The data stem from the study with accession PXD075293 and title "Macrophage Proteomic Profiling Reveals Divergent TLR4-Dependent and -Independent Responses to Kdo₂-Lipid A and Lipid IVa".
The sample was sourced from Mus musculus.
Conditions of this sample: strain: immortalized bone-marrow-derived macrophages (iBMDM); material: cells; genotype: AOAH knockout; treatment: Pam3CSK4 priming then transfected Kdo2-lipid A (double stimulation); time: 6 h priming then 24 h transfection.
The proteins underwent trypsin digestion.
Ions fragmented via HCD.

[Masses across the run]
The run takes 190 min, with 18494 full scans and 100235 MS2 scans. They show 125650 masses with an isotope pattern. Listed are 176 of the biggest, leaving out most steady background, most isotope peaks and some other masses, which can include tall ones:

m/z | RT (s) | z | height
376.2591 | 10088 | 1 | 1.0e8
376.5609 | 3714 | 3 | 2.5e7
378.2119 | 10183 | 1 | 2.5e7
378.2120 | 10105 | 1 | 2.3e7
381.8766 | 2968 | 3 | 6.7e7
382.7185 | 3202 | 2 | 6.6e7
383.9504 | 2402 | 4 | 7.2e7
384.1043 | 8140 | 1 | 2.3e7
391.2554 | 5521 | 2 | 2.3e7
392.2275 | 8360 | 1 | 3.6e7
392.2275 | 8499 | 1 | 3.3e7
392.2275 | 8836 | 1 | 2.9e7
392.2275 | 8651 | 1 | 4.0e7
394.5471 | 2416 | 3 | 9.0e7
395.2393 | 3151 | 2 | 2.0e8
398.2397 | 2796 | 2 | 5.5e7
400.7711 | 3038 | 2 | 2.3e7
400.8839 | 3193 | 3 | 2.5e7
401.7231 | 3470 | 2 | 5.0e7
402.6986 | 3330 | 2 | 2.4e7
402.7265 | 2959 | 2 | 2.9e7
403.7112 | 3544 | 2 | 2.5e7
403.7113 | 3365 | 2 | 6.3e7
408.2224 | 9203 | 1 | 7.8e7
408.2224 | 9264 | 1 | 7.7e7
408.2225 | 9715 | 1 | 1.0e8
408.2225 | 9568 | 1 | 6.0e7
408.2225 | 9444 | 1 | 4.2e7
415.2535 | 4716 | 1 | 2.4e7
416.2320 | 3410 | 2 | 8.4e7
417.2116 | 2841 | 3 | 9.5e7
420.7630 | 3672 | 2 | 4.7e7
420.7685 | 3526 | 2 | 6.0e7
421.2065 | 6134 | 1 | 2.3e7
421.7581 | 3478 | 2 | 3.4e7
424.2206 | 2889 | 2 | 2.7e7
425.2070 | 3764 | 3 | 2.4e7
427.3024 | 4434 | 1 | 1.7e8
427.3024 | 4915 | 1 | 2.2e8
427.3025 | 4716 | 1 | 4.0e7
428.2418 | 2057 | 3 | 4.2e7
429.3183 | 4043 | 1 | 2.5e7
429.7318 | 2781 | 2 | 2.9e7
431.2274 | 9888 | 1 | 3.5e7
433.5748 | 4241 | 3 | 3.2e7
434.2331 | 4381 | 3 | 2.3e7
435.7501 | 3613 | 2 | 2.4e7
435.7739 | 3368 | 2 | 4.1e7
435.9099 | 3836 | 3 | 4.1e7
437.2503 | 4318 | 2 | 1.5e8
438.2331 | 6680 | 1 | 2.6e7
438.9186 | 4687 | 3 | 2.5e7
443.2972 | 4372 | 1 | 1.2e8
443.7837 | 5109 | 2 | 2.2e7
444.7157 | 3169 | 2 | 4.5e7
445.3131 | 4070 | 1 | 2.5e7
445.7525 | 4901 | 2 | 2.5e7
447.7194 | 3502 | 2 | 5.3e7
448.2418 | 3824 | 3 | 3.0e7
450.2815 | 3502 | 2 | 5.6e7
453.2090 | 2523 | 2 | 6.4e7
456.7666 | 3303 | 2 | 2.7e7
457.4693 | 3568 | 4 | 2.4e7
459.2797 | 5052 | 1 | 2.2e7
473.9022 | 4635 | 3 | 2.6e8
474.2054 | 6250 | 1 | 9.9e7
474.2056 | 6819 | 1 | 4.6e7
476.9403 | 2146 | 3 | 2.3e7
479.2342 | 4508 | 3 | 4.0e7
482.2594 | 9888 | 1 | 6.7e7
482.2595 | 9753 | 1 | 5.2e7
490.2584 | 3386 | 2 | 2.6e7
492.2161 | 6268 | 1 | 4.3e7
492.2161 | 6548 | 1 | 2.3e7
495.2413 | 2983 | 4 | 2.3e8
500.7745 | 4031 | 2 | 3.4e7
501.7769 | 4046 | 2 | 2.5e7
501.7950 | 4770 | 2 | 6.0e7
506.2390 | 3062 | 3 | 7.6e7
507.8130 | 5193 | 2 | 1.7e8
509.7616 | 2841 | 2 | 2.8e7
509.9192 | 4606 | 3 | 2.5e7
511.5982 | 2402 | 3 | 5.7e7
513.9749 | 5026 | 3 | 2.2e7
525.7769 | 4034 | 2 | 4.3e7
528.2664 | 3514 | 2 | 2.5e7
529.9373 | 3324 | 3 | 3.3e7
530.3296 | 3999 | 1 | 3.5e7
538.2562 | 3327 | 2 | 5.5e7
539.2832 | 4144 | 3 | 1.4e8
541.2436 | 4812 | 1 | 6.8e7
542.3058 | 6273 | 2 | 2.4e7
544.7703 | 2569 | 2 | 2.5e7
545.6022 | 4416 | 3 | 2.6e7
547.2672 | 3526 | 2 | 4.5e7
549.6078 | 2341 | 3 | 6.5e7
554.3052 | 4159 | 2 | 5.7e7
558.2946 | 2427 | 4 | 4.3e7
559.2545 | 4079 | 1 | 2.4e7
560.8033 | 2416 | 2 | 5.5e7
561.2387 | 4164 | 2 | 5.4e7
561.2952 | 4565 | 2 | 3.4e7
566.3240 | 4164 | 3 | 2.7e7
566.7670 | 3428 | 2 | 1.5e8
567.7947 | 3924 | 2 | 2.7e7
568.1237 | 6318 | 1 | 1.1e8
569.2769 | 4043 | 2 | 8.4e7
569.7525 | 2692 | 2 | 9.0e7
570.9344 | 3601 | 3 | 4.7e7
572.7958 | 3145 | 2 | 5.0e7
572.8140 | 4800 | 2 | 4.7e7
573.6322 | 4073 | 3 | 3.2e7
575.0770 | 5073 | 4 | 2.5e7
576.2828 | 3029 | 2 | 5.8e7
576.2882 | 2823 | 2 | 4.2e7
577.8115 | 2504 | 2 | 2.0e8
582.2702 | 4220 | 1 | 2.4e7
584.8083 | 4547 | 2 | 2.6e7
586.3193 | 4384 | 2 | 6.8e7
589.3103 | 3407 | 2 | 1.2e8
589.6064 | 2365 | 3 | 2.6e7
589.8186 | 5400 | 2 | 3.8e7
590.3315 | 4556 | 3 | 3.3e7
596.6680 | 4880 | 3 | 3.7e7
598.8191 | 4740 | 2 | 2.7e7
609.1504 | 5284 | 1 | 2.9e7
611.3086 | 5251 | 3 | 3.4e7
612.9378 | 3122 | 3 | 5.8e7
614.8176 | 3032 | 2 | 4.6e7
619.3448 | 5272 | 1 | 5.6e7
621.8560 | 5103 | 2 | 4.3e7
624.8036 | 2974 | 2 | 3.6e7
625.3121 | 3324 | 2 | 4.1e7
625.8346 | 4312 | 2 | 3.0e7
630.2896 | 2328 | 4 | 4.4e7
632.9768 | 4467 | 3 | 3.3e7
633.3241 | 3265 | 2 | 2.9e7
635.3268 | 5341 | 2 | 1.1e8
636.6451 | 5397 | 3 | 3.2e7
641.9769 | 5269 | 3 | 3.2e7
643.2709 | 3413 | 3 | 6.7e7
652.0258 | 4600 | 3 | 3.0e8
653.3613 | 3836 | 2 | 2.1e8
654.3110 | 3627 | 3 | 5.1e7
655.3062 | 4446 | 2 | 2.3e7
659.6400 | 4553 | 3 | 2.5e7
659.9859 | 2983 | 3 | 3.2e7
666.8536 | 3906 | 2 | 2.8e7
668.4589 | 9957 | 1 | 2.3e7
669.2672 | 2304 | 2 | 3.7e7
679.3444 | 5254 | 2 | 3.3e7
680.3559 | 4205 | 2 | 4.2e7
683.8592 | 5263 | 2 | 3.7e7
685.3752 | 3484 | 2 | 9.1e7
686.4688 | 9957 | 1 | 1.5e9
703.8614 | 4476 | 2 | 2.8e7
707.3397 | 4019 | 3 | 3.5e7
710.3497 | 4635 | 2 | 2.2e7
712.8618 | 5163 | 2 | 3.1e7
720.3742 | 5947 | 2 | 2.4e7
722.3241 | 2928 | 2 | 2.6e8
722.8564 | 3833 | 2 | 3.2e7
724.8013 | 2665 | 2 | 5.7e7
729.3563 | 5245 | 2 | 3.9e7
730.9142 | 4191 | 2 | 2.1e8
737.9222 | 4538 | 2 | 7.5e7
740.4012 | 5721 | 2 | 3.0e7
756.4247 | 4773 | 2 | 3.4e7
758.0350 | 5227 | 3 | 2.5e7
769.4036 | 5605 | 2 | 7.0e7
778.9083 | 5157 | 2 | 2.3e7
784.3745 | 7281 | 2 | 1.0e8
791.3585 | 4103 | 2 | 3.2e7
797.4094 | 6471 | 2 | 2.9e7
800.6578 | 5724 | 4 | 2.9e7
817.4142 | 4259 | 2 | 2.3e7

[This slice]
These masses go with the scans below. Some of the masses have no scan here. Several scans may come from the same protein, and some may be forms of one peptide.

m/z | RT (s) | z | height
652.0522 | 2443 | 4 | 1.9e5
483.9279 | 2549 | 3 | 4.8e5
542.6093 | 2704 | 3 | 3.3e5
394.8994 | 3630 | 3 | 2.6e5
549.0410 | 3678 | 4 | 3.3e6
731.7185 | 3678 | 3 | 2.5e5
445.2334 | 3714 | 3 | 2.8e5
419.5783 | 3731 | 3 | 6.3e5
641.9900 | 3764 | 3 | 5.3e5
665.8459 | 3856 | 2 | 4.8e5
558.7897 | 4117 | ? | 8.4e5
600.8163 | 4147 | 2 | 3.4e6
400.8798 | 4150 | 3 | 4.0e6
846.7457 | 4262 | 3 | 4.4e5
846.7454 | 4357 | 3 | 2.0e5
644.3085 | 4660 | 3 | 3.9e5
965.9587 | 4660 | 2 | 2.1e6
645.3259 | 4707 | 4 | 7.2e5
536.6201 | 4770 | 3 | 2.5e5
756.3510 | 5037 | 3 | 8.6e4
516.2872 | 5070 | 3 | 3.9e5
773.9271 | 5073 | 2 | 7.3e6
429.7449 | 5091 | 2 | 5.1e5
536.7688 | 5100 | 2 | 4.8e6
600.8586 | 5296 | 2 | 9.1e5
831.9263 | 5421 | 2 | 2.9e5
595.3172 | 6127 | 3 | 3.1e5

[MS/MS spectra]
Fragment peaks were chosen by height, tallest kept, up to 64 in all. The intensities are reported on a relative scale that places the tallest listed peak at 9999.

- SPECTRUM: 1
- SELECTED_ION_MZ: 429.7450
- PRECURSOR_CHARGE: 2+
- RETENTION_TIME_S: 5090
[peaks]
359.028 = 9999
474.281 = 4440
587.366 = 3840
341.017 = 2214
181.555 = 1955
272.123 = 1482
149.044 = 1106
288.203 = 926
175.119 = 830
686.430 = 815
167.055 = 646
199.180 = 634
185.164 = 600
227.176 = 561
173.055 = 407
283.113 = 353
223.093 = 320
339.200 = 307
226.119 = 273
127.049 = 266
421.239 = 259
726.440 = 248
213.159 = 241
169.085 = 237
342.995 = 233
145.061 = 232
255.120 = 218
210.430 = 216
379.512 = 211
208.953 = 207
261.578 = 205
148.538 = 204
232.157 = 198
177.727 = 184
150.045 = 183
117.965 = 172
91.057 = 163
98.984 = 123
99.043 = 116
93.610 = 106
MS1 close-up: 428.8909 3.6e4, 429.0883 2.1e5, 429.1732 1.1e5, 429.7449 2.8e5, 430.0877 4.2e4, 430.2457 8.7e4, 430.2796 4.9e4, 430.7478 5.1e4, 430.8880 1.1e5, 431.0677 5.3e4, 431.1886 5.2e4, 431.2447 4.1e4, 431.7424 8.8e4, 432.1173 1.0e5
First choice: GDVLWLR
P(correct): 0.98
Source protein: Fermitin family homolog 3 (Fermt3, Q8K1B8)
Ion assignments: 474.28 -> y_3; 587.37 -> y_4; 272.12 -> b_3; 288.20 -> y_2; 175.12 -> y_1; 686.43 -> y_5; 173.06 -> b_2; 145.06 -> a_2

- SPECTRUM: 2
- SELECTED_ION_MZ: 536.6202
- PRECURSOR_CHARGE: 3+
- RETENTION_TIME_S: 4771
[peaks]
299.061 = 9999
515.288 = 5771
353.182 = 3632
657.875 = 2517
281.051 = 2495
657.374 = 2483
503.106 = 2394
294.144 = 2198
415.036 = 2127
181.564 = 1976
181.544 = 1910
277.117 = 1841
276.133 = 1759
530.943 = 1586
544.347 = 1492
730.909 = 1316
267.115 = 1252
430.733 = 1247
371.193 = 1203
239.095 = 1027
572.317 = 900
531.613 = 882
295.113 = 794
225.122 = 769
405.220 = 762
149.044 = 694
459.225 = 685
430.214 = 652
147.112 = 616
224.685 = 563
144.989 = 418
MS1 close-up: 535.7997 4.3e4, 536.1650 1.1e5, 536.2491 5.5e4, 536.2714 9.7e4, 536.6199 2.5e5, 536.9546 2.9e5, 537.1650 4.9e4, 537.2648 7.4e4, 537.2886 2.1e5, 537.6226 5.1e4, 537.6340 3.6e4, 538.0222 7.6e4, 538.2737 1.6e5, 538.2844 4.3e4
First choice: M(ox)FGIDK(cam)DAIVQAVK
P(correct): 0.20
Close rivals: M(ox)FGIDKD(cam)AIVQAVK [0.10]; M(ox)FGID(cam)KDAIVQAVK [0.10]
These differ only in where the modification sits.
Source protein: Transketolase (Tkt, P40142), if the peptide is right
Ion assignments under the best match: 515.29 -> prec-CH4SO^3; 657.88 -> y_12^2 M+1; 657.37 -> y_12^2; 530.94 -> prec-NH3^3; 544.35 -> y_5; 730.91 -> y_13^2; 267.12 -> a_2; 572.32 -> y_10^2; 295.11 -> b_2; 147.11 -> y_1

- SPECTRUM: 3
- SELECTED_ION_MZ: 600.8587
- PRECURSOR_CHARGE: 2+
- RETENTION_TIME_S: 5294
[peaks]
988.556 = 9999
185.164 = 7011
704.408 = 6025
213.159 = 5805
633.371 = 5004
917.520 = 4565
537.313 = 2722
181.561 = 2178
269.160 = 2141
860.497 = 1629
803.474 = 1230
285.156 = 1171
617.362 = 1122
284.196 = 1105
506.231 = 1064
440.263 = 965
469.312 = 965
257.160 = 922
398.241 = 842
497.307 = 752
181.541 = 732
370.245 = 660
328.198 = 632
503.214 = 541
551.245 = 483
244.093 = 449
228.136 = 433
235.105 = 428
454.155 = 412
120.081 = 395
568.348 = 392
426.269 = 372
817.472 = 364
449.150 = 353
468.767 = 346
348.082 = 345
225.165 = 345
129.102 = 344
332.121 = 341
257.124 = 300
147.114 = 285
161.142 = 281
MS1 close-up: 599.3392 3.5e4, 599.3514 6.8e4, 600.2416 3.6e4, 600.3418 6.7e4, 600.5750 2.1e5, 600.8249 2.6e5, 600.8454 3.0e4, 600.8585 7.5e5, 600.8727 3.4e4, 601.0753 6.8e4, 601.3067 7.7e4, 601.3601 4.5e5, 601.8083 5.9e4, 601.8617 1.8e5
First choice: VLAGGVAPTLFR
P(correct): 0.99
Source protein: Fermitin family homolog 3 (Fermt3, Q8K1B8)
Ion assignments: 988.56 -> y_10; 185.16 -> a_2; 704.41 -> y_6; 213.16 -> b_2; 633.37 -> y_5; 917.52 -> y_9; 860.50 -> y_8; 803.47 -> y_7; 285.16 -> internal AGGV; 284.20 -> b_3; 469.31 -> a_6; 398.24 -> b_5; 497.31 -> b_6; 370.25 -> a_5; 228.14 -> internal GVA; 120.08 -> F immonium; 568.35 -> b_7

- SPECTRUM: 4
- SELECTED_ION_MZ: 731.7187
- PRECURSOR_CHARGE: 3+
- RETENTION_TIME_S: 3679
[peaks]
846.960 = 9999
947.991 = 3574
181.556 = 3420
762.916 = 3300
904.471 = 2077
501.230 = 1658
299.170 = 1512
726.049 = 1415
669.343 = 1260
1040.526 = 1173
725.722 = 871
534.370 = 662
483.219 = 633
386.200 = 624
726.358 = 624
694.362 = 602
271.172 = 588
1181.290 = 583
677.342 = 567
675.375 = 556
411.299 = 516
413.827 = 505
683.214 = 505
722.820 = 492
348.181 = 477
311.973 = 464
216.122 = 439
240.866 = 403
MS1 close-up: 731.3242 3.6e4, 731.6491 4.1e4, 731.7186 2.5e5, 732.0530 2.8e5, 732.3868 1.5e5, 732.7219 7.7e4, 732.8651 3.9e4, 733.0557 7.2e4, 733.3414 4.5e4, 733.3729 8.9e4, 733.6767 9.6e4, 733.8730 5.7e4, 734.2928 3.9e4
First choice: LGQSDPAPLQHQVDIYQKR
P(correct): 0.90
Source protein: Transketolase (Tkt, P40142)
Ion assignments: 846.96 -> y_14^2; 947.99 -> y_16^2; 762.92 -> y_12^2; 904.47 -> y_15^2; 501.23 -> b_5; 299.17 -> b_3; 726.05 -> prec-NH3^3; 1040.53 -> y_18^2; 725.72 -> prec-H2O^3; 483.22 -> b_5-H2O; 386.20 -> b_4; 271.17 -> a_3; 677.34 -> b_13-H2O^2

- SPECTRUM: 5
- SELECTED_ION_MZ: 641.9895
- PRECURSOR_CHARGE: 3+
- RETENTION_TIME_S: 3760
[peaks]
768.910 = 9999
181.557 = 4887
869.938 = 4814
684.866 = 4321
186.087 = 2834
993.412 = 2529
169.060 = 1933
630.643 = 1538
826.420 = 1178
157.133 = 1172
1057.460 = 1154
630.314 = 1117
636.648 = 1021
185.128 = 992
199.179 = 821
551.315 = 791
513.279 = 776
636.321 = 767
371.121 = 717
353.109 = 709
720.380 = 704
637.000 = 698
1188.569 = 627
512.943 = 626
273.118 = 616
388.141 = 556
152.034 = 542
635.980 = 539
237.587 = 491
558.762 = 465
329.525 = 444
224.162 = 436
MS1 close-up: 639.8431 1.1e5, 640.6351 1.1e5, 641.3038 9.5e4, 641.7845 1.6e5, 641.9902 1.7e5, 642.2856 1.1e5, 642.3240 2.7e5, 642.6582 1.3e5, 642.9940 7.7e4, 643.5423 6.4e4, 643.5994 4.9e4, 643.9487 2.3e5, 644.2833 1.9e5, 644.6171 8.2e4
First choice: GQSDPAPLQHQVDIYQK
P(correct): 0.90
Source protein: Transketolase (Tkt, P40142)
Ion assignments: 768.91 -> y_13^2; 869.94 -> y_15^2; 684.87 -> y_11^2; 186.09 -> b_2; 169.06 -> b_2-NH3; 826.42 -> y_14^2; 551.32 -> y_4; 371.12 -> b_4-NH3; 720.38 -> y_12^2; 273.12 -> b_3; 388.14 -> b_4; 635.98 -> prec-H2O^3

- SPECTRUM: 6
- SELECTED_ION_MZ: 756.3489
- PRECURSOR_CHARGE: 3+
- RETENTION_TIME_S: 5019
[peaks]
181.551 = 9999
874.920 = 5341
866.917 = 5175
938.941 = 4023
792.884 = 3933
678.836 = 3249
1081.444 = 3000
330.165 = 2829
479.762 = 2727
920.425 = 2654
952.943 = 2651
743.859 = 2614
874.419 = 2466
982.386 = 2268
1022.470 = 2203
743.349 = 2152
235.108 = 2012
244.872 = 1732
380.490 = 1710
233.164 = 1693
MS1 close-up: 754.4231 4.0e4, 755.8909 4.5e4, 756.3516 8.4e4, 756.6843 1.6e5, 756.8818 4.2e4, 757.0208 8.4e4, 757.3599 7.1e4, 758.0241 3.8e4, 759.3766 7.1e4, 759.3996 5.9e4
First choice: DFQEYVEPGEDFPASPQRR
P(correct): 0.90
Source protein: Cytoplasmic dynein 1 light intermediate chain 1 (Dync1li1, Q8R1Q8)
Ion assignments: 938.94 -> y_16^2; 792.88 -> y_14^2; 678.84 -> y_12^2; 479.76 -> y_8^2; 874.42 -> y_15^2; 743.35 -> y_13^2; 235.11 -> a_2

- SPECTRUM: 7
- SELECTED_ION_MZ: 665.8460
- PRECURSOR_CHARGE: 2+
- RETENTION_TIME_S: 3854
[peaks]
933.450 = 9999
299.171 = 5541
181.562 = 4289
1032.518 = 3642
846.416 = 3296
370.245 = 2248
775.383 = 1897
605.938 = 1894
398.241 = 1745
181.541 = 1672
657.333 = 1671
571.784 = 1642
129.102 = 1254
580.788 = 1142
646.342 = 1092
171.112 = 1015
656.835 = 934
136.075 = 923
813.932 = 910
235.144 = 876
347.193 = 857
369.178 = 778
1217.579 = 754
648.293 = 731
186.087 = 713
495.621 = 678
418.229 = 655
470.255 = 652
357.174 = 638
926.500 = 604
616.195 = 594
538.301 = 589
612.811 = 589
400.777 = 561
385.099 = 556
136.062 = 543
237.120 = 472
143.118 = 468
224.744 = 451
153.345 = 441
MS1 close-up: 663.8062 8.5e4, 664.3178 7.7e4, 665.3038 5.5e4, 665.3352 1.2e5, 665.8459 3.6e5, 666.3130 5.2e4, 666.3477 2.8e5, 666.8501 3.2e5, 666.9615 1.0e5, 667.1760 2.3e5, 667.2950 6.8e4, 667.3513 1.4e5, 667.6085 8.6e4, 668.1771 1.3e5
First choice: LGQVSAEDLAAEK
P(correct): 0.99
Source protein: Biliverdin reductase A (Blvra, Q9CY64)
Ion assignments: 933.45 -> y_9; 299.17 -> b_3; 1032.52 -> y_10; 846.42 -> y_8; 370.25 -> a_4; 775.38 -> y_7; 398.24 -> b_4; 657.33 -> prec-NH3^2; 571.78 -> y_11-H2O^2; 129.10 -> y_1-H2O; 580.79 -> y_11^2; 646.34 -> y_6; 171.11 -> b_2; 656.84 -> prec-H2O^2; 347.19 -> y_3; 1217.58 -> y_12; 186.09 -> internal GQ; 418.23 -> y_4; 538.30 -> b_6-H2O; 143.12 -> a_2

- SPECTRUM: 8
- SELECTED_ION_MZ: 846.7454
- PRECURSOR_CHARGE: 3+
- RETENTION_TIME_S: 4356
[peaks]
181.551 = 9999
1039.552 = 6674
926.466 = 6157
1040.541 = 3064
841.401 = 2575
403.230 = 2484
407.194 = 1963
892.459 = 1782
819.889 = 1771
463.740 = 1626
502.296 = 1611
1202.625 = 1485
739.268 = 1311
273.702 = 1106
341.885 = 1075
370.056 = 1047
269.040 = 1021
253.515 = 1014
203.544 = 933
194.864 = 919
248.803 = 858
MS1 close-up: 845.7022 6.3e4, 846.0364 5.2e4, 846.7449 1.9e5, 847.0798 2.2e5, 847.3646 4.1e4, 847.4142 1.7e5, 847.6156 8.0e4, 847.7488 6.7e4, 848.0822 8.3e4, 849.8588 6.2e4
First choice: (cam)-TSRPENAIIYSNNEDFQVGQAK
P(correct): 0.25
Close rivals: TSRPE(cam)NAIIYSNNEDFQVGQAK [0.10]
These differ only in where the modification sits.
Source protein: Transketolase (Tkt, P40142), if the peptide is right
Ion assignments under the best match: 1039.55 -> b_9; 926.47 -> b_8; 403.23 -> y_4; 407.19 -> b_7^2; 892.46 -> y_8; 463.74 -> b_8^2; 502.30 -> y_5; 1202.63 -> b_10

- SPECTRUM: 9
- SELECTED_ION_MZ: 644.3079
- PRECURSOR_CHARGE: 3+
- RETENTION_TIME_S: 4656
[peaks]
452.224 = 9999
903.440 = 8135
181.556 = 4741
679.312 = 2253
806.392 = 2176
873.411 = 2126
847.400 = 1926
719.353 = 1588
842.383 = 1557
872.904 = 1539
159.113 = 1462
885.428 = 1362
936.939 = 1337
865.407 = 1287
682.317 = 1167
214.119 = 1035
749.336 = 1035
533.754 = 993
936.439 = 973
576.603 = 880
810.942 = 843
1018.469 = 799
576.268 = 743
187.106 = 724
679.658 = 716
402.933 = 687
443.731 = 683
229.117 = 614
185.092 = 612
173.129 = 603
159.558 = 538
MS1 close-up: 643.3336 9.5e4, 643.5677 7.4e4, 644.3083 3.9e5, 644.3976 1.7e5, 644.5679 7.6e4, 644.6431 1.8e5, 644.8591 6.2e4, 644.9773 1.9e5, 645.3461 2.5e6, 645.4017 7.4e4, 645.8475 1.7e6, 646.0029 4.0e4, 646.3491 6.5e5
First choice: SVPM(ox)STVFYPSDGVATEK
P(correct): 0.90
Source protein: Transketolase (Tkt, P40142)
Ion assignments: 452.22 -> y_9^2; 903.44 -> y_9; 679.31 -> internal PM(ox)STVF; 806.39 -> y_8; 873.41 -> y_16^2 M+1; 847.40 -> b_8-H2O; 719.35 -> y_7; 872.90 -> y_16^2; 159.11 -> a_2; 885.43 -> y_9-H2O; 865.41 -> b_8; 533.75 -> y_10^2; 187.11 -> b_2; 185.09 -> internal PS

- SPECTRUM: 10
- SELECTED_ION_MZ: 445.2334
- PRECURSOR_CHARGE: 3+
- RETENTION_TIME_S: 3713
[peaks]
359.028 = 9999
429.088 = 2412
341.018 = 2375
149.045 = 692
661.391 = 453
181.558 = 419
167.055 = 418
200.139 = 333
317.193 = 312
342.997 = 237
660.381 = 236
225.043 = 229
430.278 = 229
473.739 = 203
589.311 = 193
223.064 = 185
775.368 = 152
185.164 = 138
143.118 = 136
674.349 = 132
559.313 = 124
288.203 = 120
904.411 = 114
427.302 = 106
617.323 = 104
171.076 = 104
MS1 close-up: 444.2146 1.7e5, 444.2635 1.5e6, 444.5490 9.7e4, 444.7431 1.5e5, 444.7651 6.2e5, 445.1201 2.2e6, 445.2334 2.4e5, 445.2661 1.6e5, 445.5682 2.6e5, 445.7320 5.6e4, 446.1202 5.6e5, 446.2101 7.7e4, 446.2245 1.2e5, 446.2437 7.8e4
First choice: RPTSFADELAAR
P(correct): 0.90
Source protein: WASH complex subunit 2 (Washc2, Q6PGL7)
Ion assignments: 317.19 -> y_3; 430.28 -> y_4; 589.31 -> b_5; 775.37 -> b_7; 674.35 -> y_6; 559.31 -> y_5; 904.41 -> b_8

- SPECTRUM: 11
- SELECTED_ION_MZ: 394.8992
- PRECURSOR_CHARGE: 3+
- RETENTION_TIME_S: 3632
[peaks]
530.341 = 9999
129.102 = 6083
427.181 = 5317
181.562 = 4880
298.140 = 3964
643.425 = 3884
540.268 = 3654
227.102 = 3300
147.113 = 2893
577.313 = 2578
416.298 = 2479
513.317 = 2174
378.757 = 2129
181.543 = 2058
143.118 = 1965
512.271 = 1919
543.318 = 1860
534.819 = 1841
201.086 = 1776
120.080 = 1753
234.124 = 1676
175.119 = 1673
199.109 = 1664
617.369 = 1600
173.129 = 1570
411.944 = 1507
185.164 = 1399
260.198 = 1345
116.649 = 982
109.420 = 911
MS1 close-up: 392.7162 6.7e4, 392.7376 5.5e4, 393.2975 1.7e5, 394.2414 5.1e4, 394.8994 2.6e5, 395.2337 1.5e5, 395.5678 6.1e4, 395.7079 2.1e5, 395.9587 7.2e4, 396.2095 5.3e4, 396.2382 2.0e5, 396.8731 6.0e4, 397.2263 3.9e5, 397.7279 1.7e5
First choice: PEAELLNLRK
P(correct): 0.99
Source protein: Transketolase (Tkt, P40142)
Ion assignments: 530.34 -> y_4; 129.10 -> y_1-H2O; 427.18 -> b_4; 298.14 -> b_3; 643.43 -> y_5; 540.27 -> b_5; 227.10 -> b_2; 147.11 -> y_1; 416.30 -> y_3; 513.32 -> y_4-NH3; 378.76 -> y_6^2; 512.27 -> a_5; 543.32 -> y_9^2; 201.09 -> internal EA; 199.11 -> a_2

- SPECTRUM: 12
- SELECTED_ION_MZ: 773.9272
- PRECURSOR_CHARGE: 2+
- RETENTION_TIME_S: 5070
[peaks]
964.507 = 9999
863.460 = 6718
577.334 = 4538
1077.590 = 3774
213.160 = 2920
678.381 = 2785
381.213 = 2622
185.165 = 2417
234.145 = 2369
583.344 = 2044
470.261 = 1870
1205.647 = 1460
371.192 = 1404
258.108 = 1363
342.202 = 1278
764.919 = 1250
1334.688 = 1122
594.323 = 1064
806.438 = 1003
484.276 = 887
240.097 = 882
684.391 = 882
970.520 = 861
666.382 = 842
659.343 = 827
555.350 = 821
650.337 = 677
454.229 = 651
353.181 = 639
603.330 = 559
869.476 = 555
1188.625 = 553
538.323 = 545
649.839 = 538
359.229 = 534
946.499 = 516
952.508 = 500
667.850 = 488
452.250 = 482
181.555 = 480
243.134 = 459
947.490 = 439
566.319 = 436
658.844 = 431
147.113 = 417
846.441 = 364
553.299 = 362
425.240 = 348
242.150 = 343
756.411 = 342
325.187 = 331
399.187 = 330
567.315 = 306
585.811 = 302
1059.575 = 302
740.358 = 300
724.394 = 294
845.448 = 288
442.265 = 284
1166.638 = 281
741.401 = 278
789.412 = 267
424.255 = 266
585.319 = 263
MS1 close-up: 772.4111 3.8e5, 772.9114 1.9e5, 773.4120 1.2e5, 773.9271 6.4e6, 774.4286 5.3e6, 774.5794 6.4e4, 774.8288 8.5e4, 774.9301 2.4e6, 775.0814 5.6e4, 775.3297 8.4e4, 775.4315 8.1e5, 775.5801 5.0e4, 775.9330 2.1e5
First choice: VLEQLTGQTPVFSK
P(correct): 0.99
Source protein: Large ribosomal subunit protein uL5 (Rpl11, Q9CXW4)
Ion assignments: 964.51 -> y_9; 863.46 -> y_8; 577.33 -> y_5; 1077.59 -> y_10; 213.16 -> b_2; 678.38 -> y_6; 381.21 -> y_3; 185.17 -> a_2; 234.15 -> y_2; 583.34 -> b_5; 470.26 -> b_4; 1205.65 -> y_11; 371.19 -> internal LEQ; 258.11 -> internal EQ; 342.20 -> b_3; 764.92 -> prec-H2O^2; 1334.69 -> y_12; 594.32 -> y_11-H2O^2; 806.44 -> y_7; 484.28 -> internal LEQL; 240.10 -> internal EQ-H2O; 684.39 -> b_6; 970.52 -> b_9; 666.38 -> b_6-H2O; 659.34 -> y_12-NH3^2; 555.35 -> a_5; 353.18 -> internal LEQ-H2O; 603.33 -> y_11^2; 869.48 -> b_8; 1188.63 -> y_11-NH3; 946.50 -> y_9-H2O; 952.51 -> b_9-H2O; 667.85 -> y_12^2; 452.25 -> b_4-H2O; 243.13 -> internal LE; 947.49 -> y_9-NH3; 566.32 -> b_5-NH3; 658.84 -> y_12-H2O^2; 147.11 -> y_1; 846.44 -> y_8-NH3; 242.15 -> internal QL; 1059.58 -> y_10-H2O; 724.39 -> y_13^2; 845.45 -> y_8-H2O; 442.27 -> a_4; 1166.64 -> b_11; 789.41 -> y_7-NH3

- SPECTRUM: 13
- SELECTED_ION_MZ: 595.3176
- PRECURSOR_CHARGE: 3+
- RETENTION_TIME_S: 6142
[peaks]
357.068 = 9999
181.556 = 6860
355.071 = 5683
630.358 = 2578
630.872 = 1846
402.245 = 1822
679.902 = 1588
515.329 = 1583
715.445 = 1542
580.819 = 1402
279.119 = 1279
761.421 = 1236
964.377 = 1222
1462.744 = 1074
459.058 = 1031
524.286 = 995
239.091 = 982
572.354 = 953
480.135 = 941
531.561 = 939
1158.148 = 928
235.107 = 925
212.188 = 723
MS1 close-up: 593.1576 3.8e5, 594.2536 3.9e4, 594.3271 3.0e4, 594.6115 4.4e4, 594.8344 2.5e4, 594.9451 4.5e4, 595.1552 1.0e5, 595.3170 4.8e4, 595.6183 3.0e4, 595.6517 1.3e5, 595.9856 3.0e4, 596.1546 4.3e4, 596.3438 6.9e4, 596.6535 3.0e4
First choice: DFYVVLGRPGFSIADK
P(correct): 0.90
Source protein: Large ribosomal subunit protein uL5 (Rpl11, Q9CXW4)
Ion assignments: 630.36 -> y_12^2; 679.90 -> y_13^2; 580.82 -> y_11^2; 761.42 -> y_14^2; 524.29 -> b_9^2; 235.11 -> a_2

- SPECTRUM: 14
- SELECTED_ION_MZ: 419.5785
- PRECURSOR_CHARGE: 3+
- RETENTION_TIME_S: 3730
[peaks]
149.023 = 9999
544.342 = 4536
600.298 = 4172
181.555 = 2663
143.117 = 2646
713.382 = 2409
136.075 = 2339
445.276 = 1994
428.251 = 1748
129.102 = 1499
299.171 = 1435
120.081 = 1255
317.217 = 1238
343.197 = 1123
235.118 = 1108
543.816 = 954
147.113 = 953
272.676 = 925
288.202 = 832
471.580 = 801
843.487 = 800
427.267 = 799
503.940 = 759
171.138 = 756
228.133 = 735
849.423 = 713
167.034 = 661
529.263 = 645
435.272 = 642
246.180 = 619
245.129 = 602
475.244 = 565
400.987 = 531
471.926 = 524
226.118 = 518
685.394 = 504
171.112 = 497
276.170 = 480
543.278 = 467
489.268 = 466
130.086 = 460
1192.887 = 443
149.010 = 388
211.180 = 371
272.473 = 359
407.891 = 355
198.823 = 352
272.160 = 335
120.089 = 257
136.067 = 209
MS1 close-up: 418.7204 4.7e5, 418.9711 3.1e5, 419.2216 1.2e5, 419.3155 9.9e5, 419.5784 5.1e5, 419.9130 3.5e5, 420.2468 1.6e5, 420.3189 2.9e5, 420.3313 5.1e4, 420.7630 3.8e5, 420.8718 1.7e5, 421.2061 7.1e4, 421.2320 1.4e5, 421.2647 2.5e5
First choice: GIDKDAIVQAVK
P(correct): 0.99
Source protein: Transketolase (Tkt, P40142)
Ion assignments: 544.34 -> y_5; 600.30 -> b_6; 143.12 -> a_2; 713.38 -> b_7; 445.28 -> y_4; 428.25 -> y_4-NH3; 129.10 -> y_1-H2O; 299.17 -> internal VQA; 317.22 -> y_3; 543.82 -> y_10^2; 147.11 -> y_1; 272.68 -> y_5^2; 843.49 -> y_8; 427.27 -> y_4-H2O; 228.13 -> internal VQ; 529.26 -> b_5; 246.18 -> y_2; 171.11 -> b_2; 130.09 -> y_1-NH3

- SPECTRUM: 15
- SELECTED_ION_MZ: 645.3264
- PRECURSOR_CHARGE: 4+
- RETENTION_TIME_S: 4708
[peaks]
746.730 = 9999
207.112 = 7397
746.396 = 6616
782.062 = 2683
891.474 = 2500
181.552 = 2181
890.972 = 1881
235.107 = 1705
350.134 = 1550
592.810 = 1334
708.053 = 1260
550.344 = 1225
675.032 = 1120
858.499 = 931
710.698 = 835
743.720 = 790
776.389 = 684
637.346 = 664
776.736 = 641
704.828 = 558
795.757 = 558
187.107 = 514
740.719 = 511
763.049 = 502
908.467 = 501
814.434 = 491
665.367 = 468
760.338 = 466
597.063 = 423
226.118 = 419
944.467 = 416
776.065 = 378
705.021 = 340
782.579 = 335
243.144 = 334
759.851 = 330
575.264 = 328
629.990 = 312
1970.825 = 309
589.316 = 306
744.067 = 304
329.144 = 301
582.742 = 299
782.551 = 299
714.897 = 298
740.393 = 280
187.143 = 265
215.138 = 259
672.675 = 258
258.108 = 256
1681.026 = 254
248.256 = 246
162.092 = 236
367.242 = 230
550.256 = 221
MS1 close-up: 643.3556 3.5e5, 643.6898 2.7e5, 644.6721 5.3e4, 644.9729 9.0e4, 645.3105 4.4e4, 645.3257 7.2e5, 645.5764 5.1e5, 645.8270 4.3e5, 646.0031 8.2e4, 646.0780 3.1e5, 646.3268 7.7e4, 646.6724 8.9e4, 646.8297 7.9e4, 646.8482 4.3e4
First choice: SFDVNKP(ox)GC(cam)EVDDLKGGVAGGSILK
P(correct): 0.35
Source protein: Eukaryotic translation initiation factor 2 subunit 3, X-linked (Eif2s3x, Q9Z0N1) (or a close relative), if the peptide is right
Ion assignments: 207.11 -> a_2; 782.06 -> y_23^3; 235.11 -> b_2; 350.13 -> b_3; 550.34 -> y_12^2; 858.50 -> y_10; 710.70 -> y_21^3; 743.72 -> y_22^3; 665.37 -> y_14^2; 944.47 -> y_19^2; 243.14 -> internal KGG; 629.99 -> y_19^3; 329.14 -> internal DVN; 714.90 -> y_15^2; 187.14 -> y_3^2; 672.68 -> y_20^3

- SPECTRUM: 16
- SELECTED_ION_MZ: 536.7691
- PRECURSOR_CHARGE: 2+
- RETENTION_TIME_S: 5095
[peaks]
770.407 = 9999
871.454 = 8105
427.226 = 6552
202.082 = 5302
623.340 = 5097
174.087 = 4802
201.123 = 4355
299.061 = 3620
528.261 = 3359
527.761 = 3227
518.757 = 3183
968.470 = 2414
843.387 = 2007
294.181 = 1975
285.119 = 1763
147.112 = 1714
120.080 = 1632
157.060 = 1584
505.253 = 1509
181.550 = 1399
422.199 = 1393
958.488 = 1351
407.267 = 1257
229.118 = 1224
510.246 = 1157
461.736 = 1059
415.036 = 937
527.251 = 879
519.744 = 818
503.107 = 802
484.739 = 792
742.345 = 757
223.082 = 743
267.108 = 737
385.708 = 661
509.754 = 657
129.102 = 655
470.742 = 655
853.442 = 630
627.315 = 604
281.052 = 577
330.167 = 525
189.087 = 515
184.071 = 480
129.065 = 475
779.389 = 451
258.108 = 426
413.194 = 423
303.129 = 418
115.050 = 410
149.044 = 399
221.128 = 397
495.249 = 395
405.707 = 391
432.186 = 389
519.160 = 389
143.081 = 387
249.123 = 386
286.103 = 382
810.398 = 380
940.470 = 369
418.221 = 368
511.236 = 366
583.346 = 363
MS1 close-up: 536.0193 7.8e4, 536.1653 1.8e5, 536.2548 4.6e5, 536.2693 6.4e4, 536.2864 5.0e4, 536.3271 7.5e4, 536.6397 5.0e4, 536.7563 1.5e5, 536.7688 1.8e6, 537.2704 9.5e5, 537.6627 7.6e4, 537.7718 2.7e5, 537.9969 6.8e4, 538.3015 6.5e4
First choice: NSTFSELFK
P(correct): 0.99
Source protein: Transketolase (Tkt, P40142)
Ion assignments: 770.41 -> y_6; 871.45 -> y_7; 427.23 -> y_7-H2O^2; 202.08 -> b_2; 623.34 -> y_5; 174.09 -> a_2; 528.26 -> prec-H2O^2 M+1; 527.76 -> prec-H2O^2; 294.18 -> y_2; 285.12 -> b_3-H2O; 147.11 -> y_1; 120.08 -> F immonium; 958.49 -> y_8; 407.27 -> y_3; 385.71 -> y_6^2; 129.10 -> y_1-H2O; 470.74 -> y_8-H2O^2; 853.44 -> y_7-H2O; 330.17 -> internal SEL; 189.09 -> internal ST; 184.07 -> b_2-H2O; 303.13 -> b_3; 221.13 -> internal TF-CO; 432.19 -> b_4-H2O; 249.12 -> internal TF; 286.10 -> b_3-NH3; 940.47 -> y_8-H2O

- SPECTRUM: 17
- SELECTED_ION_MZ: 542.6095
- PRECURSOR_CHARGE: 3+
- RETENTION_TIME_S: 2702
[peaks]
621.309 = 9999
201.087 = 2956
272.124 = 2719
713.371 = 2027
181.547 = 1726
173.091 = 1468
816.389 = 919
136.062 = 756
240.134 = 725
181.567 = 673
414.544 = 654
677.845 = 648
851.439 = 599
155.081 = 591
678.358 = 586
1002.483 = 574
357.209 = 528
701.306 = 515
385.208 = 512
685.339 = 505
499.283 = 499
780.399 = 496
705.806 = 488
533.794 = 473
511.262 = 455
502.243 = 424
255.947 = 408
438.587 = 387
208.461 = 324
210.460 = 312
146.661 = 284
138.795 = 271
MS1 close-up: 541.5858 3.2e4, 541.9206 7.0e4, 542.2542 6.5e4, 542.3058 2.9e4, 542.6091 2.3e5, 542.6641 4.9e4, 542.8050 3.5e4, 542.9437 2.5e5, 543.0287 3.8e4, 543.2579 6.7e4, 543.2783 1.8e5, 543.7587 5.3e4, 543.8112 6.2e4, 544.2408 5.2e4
First choice: AEALPAASVSQTHESK
P(correct): 0.90
Source protein: WASH complex subunit 2 (Washc2, Q6PGL7)
Ion assignments: 621.31 -> y_12^2; 201.09 -> b_2; 272.12 -> b_3; 713.37 -> y_14^2; 173.09 -> a_2; 816.39 -> y_7; 240.13 -> internal PAA; 677.85 -> y_13^2; 1002.48 -> y_9; 385.21 -> b_4

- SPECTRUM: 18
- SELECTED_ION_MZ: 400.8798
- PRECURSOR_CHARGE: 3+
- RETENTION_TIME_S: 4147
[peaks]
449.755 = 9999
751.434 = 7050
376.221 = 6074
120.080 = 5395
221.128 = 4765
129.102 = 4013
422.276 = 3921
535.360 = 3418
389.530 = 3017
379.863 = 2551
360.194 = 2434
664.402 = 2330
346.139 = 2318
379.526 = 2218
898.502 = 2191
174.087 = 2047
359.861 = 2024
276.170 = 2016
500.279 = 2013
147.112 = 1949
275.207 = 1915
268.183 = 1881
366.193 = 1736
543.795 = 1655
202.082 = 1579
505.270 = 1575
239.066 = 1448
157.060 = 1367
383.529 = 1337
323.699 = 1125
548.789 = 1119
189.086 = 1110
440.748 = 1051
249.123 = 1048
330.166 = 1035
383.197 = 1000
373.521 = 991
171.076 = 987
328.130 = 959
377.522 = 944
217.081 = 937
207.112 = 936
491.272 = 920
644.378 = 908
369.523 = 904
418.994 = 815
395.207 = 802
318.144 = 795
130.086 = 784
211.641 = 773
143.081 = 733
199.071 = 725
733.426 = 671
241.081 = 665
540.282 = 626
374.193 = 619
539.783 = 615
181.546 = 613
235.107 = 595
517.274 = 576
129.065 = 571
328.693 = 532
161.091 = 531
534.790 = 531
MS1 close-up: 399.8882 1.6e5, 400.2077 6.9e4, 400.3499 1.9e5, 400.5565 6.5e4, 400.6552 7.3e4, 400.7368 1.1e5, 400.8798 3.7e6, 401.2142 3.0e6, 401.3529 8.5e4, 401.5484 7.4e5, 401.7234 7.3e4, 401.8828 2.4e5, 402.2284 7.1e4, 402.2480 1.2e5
Compared with scan 16, the neutral mass is about 128.09 Da heavier. Recurring here: that scan's b_2 and y_1. Moved by the same mass, divided by the ion's charge: that scan's y_2 to 422.28 (y_3 here), y_3 to 535.36 (y_4 here), y_5 to 751.43 (y_6 here), y_6 to 898.50 (y_7 here), y_6^2 to 449.76 (y_7^2 here).
First choice: NSTFSELFKK
P(correct): 0.99
Source protein: Transketolase (Tkt, P40142)
Ion assignments: 449.76 -> y_7^2; 751.43 -> y_6; 376.22 -> y_6^2; 120.08 -> F immonium; 221.13 -> internal TF-CO; 129.10 -> y_1-H2O; 422.28 -> y_3; 535.36 -> y_4; 664.40 -> y_5; 898.50 -> y_7; 174.09 -> a_2; 276.17 -> internal FK; 500.28 -> y_8^2; 147.11 -> y_1; 275.21 -> y_2; 268.18 -> y_4^2; 543.80 -> y_9^2; 202.08 -> b_2; 323.70 -> y_5-H2O^2; 189.09 -> internal ST; 440.75 -> y_7-H2O^2; 249.12 -> internal TF; 330.17 -> internal SEL; 171.08 -> internal ST-H2O; 217.08 -> internal SE; 207.11 -> internal FS-CO; 491.27 -> y_8-H2O^2; 395.21 -> prec-NH3^3; 130.09 -> y_1-NH3; 211.64 -> y_3^2; 199.07 -> internal SE-H2O; 733.43 -> y_6-H2O; 235.11 -> internal FS; 161.09 -> internal ST-CO; 534.79 -> y_9-H2O^2

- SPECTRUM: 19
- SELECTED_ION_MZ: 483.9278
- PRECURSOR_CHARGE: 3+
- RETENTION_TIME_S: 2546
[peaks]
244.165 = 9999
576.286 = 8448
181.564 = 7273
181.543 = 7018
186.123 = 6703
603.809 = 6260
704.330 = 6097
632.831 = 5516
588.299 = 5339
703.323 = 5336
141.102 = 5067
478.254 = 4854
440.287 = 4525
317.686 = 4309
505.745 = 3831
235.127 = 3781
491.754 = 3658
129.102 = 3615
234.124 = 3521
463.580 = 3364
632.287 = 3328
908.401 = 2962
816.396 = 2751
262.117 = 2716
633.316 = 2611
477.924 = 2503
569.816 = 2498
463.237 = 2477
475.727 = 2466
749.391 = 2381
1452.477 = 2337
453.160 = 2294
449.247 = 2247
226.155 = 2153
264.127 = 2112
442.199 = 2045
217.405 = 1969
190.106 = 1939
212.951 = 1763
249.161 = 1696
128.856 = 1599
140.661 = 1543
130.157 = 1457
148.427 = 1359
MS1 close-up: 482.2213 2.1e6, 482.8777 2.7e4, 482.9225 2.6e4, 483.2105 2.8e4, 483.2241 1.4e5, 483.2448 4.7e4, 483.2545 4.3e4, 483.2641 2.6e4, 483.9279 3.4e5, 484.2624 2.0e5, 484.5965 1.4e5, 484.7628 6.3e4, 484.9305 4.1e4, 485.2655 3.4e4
First choice: K(cam)ISSDLDGHPVPK
P(correct): 0.80
Close rivals: (cam)-KISSDLDGHPVPK [0.10]
These differ only in where the modification sits.
Source protein: Transketolase (Tkt, P40142)
Ion assignments under the best match: 244.17 -> y_2; 576.29 -> y_11^2; 603.81 -> b_11^2; 632.83 -> y_12^2; 588.30 -> b_5; 141.10 -> b_2-H2O^2; 478.25 -> prec-NH3^3; 440.29 -> y_4; 317.69 -> y_6^2; 505.75 -> b_9^2; 129.10 -> y_1-H2O; 816.40 -> b_7; 477.92 -> prec-H2O^3; 749.39 -> y_7; 226.16 -> y_2-H2O

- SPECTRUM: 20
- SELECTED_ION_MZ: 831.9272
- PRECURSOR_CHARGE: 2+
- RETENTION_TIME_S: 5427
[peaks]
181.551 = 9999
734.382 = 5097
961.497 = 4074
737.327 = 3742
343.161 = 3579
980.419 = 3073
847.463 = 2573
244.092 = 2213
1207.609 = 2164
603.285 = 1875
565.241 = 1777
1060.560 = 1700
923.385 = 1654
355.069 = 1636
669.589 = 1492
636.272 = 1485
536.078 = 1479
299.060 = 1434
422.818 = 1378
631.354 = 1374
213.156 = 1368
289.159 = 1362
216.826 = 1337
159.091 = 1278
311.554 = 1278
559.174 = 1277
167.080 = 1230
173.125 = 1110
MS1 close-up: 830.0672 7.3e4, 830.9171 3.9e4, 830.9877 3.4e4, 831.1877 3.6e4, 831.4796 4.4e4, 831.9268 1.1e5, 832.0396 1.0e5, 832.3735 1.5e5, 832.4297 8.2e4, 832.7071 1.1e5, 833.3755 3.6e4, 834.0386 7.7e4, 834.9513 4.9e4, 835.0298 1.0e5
First choice: NEVLM(ox)VNIGSLSTGGR
P(correct): 0.99
Source protein: Eukaryotic translation initiation factor 2 subunit 3, X-linked (Eif2s3x, Q9Z0N1) (or a close relative)
Ion assignments: 734.38 -> y_8; 961.50 -> y_10; 343.16 -> b_3; 847.46 -> y_9; 244.09 -> b_2; 1207.61 -> y_12; 603.29 -> b_5; 1060.56 -> y_11; 289.16 -> y_3

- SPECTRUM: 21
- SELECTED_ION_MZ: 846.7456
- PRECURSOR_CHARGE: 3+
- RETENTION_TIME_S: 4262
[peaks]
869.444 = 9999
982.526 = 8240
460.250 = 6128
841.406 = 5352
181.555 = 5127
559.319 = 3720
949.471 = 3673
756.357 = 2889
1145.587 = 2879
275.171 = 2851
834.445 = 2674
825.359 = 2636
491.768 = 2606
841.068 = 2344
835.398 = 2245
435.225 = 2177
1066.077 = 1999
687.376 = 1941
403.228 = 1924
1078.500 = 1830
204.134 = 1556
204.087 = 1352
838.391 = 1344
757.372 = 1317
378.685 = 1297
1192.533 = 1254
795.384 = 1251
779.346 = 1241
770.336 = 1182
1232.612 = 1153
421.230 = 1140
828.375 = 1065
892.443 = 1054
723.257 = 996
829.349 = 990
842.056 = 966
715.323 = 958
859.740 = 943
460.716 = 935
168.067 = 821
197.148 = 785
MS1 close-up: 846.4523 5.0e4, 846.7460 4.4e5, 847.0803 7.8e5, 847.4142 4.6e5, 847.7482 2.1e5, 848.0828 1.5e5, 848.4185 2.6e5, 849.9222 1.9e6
First choice: no confident match

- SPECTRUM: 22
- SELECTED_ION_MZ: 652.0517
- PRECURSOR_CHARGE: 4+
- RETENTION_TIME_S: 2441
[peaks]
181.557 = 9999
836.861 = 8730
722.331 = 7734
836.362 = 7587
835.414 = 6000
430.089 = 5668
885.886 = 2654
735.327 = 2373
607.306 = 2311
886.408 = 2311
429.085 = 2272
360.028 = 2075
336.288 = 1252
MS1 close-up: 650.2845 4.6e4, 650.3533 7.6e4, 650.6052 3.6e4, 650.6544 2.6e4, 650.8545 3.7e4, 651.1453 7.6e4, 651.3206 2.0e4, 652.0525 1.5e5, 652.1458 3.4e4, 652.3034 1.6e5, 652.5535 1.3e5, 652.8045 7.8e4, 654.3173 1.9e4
First choice: LEHSKESQESADQSDVIDSQASSK
P(correct): 0.60
Source protein: Osteopontin (Spp1, P10923), if the peptide is right
Ion assignments: 836.86 -> b_15^2 M+1; 722.33 -> y_7; 836.36 -> b_15^2; 835.41 -> y_8; 885.89 -> b_16^2; 735.33 -> b_13^2; 607.31 -> y_6

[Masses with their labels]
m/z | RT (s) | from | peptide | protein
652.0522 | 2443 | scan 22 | LEHSKESQESADQSDVIDSQASSK (uncertain) | Spp1, if the peptide is right
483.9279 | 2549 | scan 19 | K(cam)ISSDLDGHPVPK (site uncertain) | Tkt
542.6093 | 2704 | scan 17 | AEALPAASVSQTHESK | Washc2
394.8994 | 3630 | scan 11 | PEAELLNLRK | Tkt
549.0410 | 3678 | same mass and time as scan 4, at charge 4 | LGQSDPAPLQHQVDIYQKR | Tkt
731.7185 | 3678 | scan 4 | LGQSDPAPLQHQVDIYQKR | Tkt
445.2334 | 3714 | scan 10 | RPTSFADELAAR | Washc2
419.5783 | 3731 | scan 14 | GIDKDAIVQAVK | Tkt
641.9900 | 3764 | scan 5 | GQSDPAPLQHQVDIYQK | Tkt
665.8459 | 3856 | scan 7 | LGQVSAEDLAAEK | Blvra
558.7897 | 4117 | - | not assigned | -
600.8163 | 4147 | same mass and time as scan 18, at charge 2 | NSTFSELFKK | Tkt
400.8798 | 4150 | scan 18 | NSTFSELFKK | Tkt
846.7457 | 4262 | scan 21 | not assigned | -
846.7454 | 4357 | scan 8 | (cam)-TSRPENAIIYSNNEDFQVGQAK (only a guess) | Tkt, if the peptide is right
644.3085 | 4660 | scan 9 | SVPM(ox)STVFYPSDGVATEK | Tkt
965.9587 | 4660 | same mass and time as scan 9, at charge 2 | SVPM(ox)STVFYPSDGVATEK | Tkt
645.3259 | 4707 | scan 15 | SFDVNKP(ox)GC(cam)EVDDLKGGVAGGSILK (only a guess) | Eif2s3x (or a close relative), if the peptide is right
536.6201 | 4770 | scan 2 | M(ox)FGIDK(cam)DAIVQAVK (only a guess) | Tkt, if the peptide is right
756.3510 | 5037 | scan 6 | DFQEYVEPGEDFPASPQRR | Dync1li1
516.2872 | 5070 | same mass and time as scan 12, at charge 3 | VLEQLTGQTPVFSK | Rpl11
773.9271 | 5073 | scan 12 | VLEQLTGQTPVFSK | Rpl11
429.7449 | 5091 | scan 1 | GDVLWLR | Fermt3
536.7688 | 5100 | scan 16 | NSTFSELFK | Tkt
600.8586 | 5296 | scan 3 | VLAGGVAPTLFR | Fermt3
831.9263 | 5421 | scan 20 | NEVLM(ox)VNIGSLSTGGR | Eif2s3x (or a close relative)
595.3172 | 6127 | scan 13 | DFYVVLGRPGFSIADK | Rpl11

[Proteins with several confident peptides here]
- Scans 1 and 3: 2 peptides of Fermitin family homolog 3 (Fermt3, Q8K1B8). These scans cover residues 168-179 and 244-250 of its 665 residues.
- Scans 4, 5, 9, 11, 14, 16, 18 and 19: 8 peptides of Transketolase (Tkt, P40142). These scans cover residues 93-114, 187-205, 344-353, 439-456 and 606-617 of its 623 residues. Scans 2 and 8 may belong here too.
- Scans 10 and 17: 2 peptides of WASH complex subunit 2 (Washc2, Q6PGL7). These scans cover residues 281-292 and 489-504 of its 1334 residues.
- Scans 12 and 13: 2 peptides of Large ribosomal subunit protein uL5 (Rpl11, Q9CXW4). These scans cover residues 39-52 and 129-144 of its 178 residues.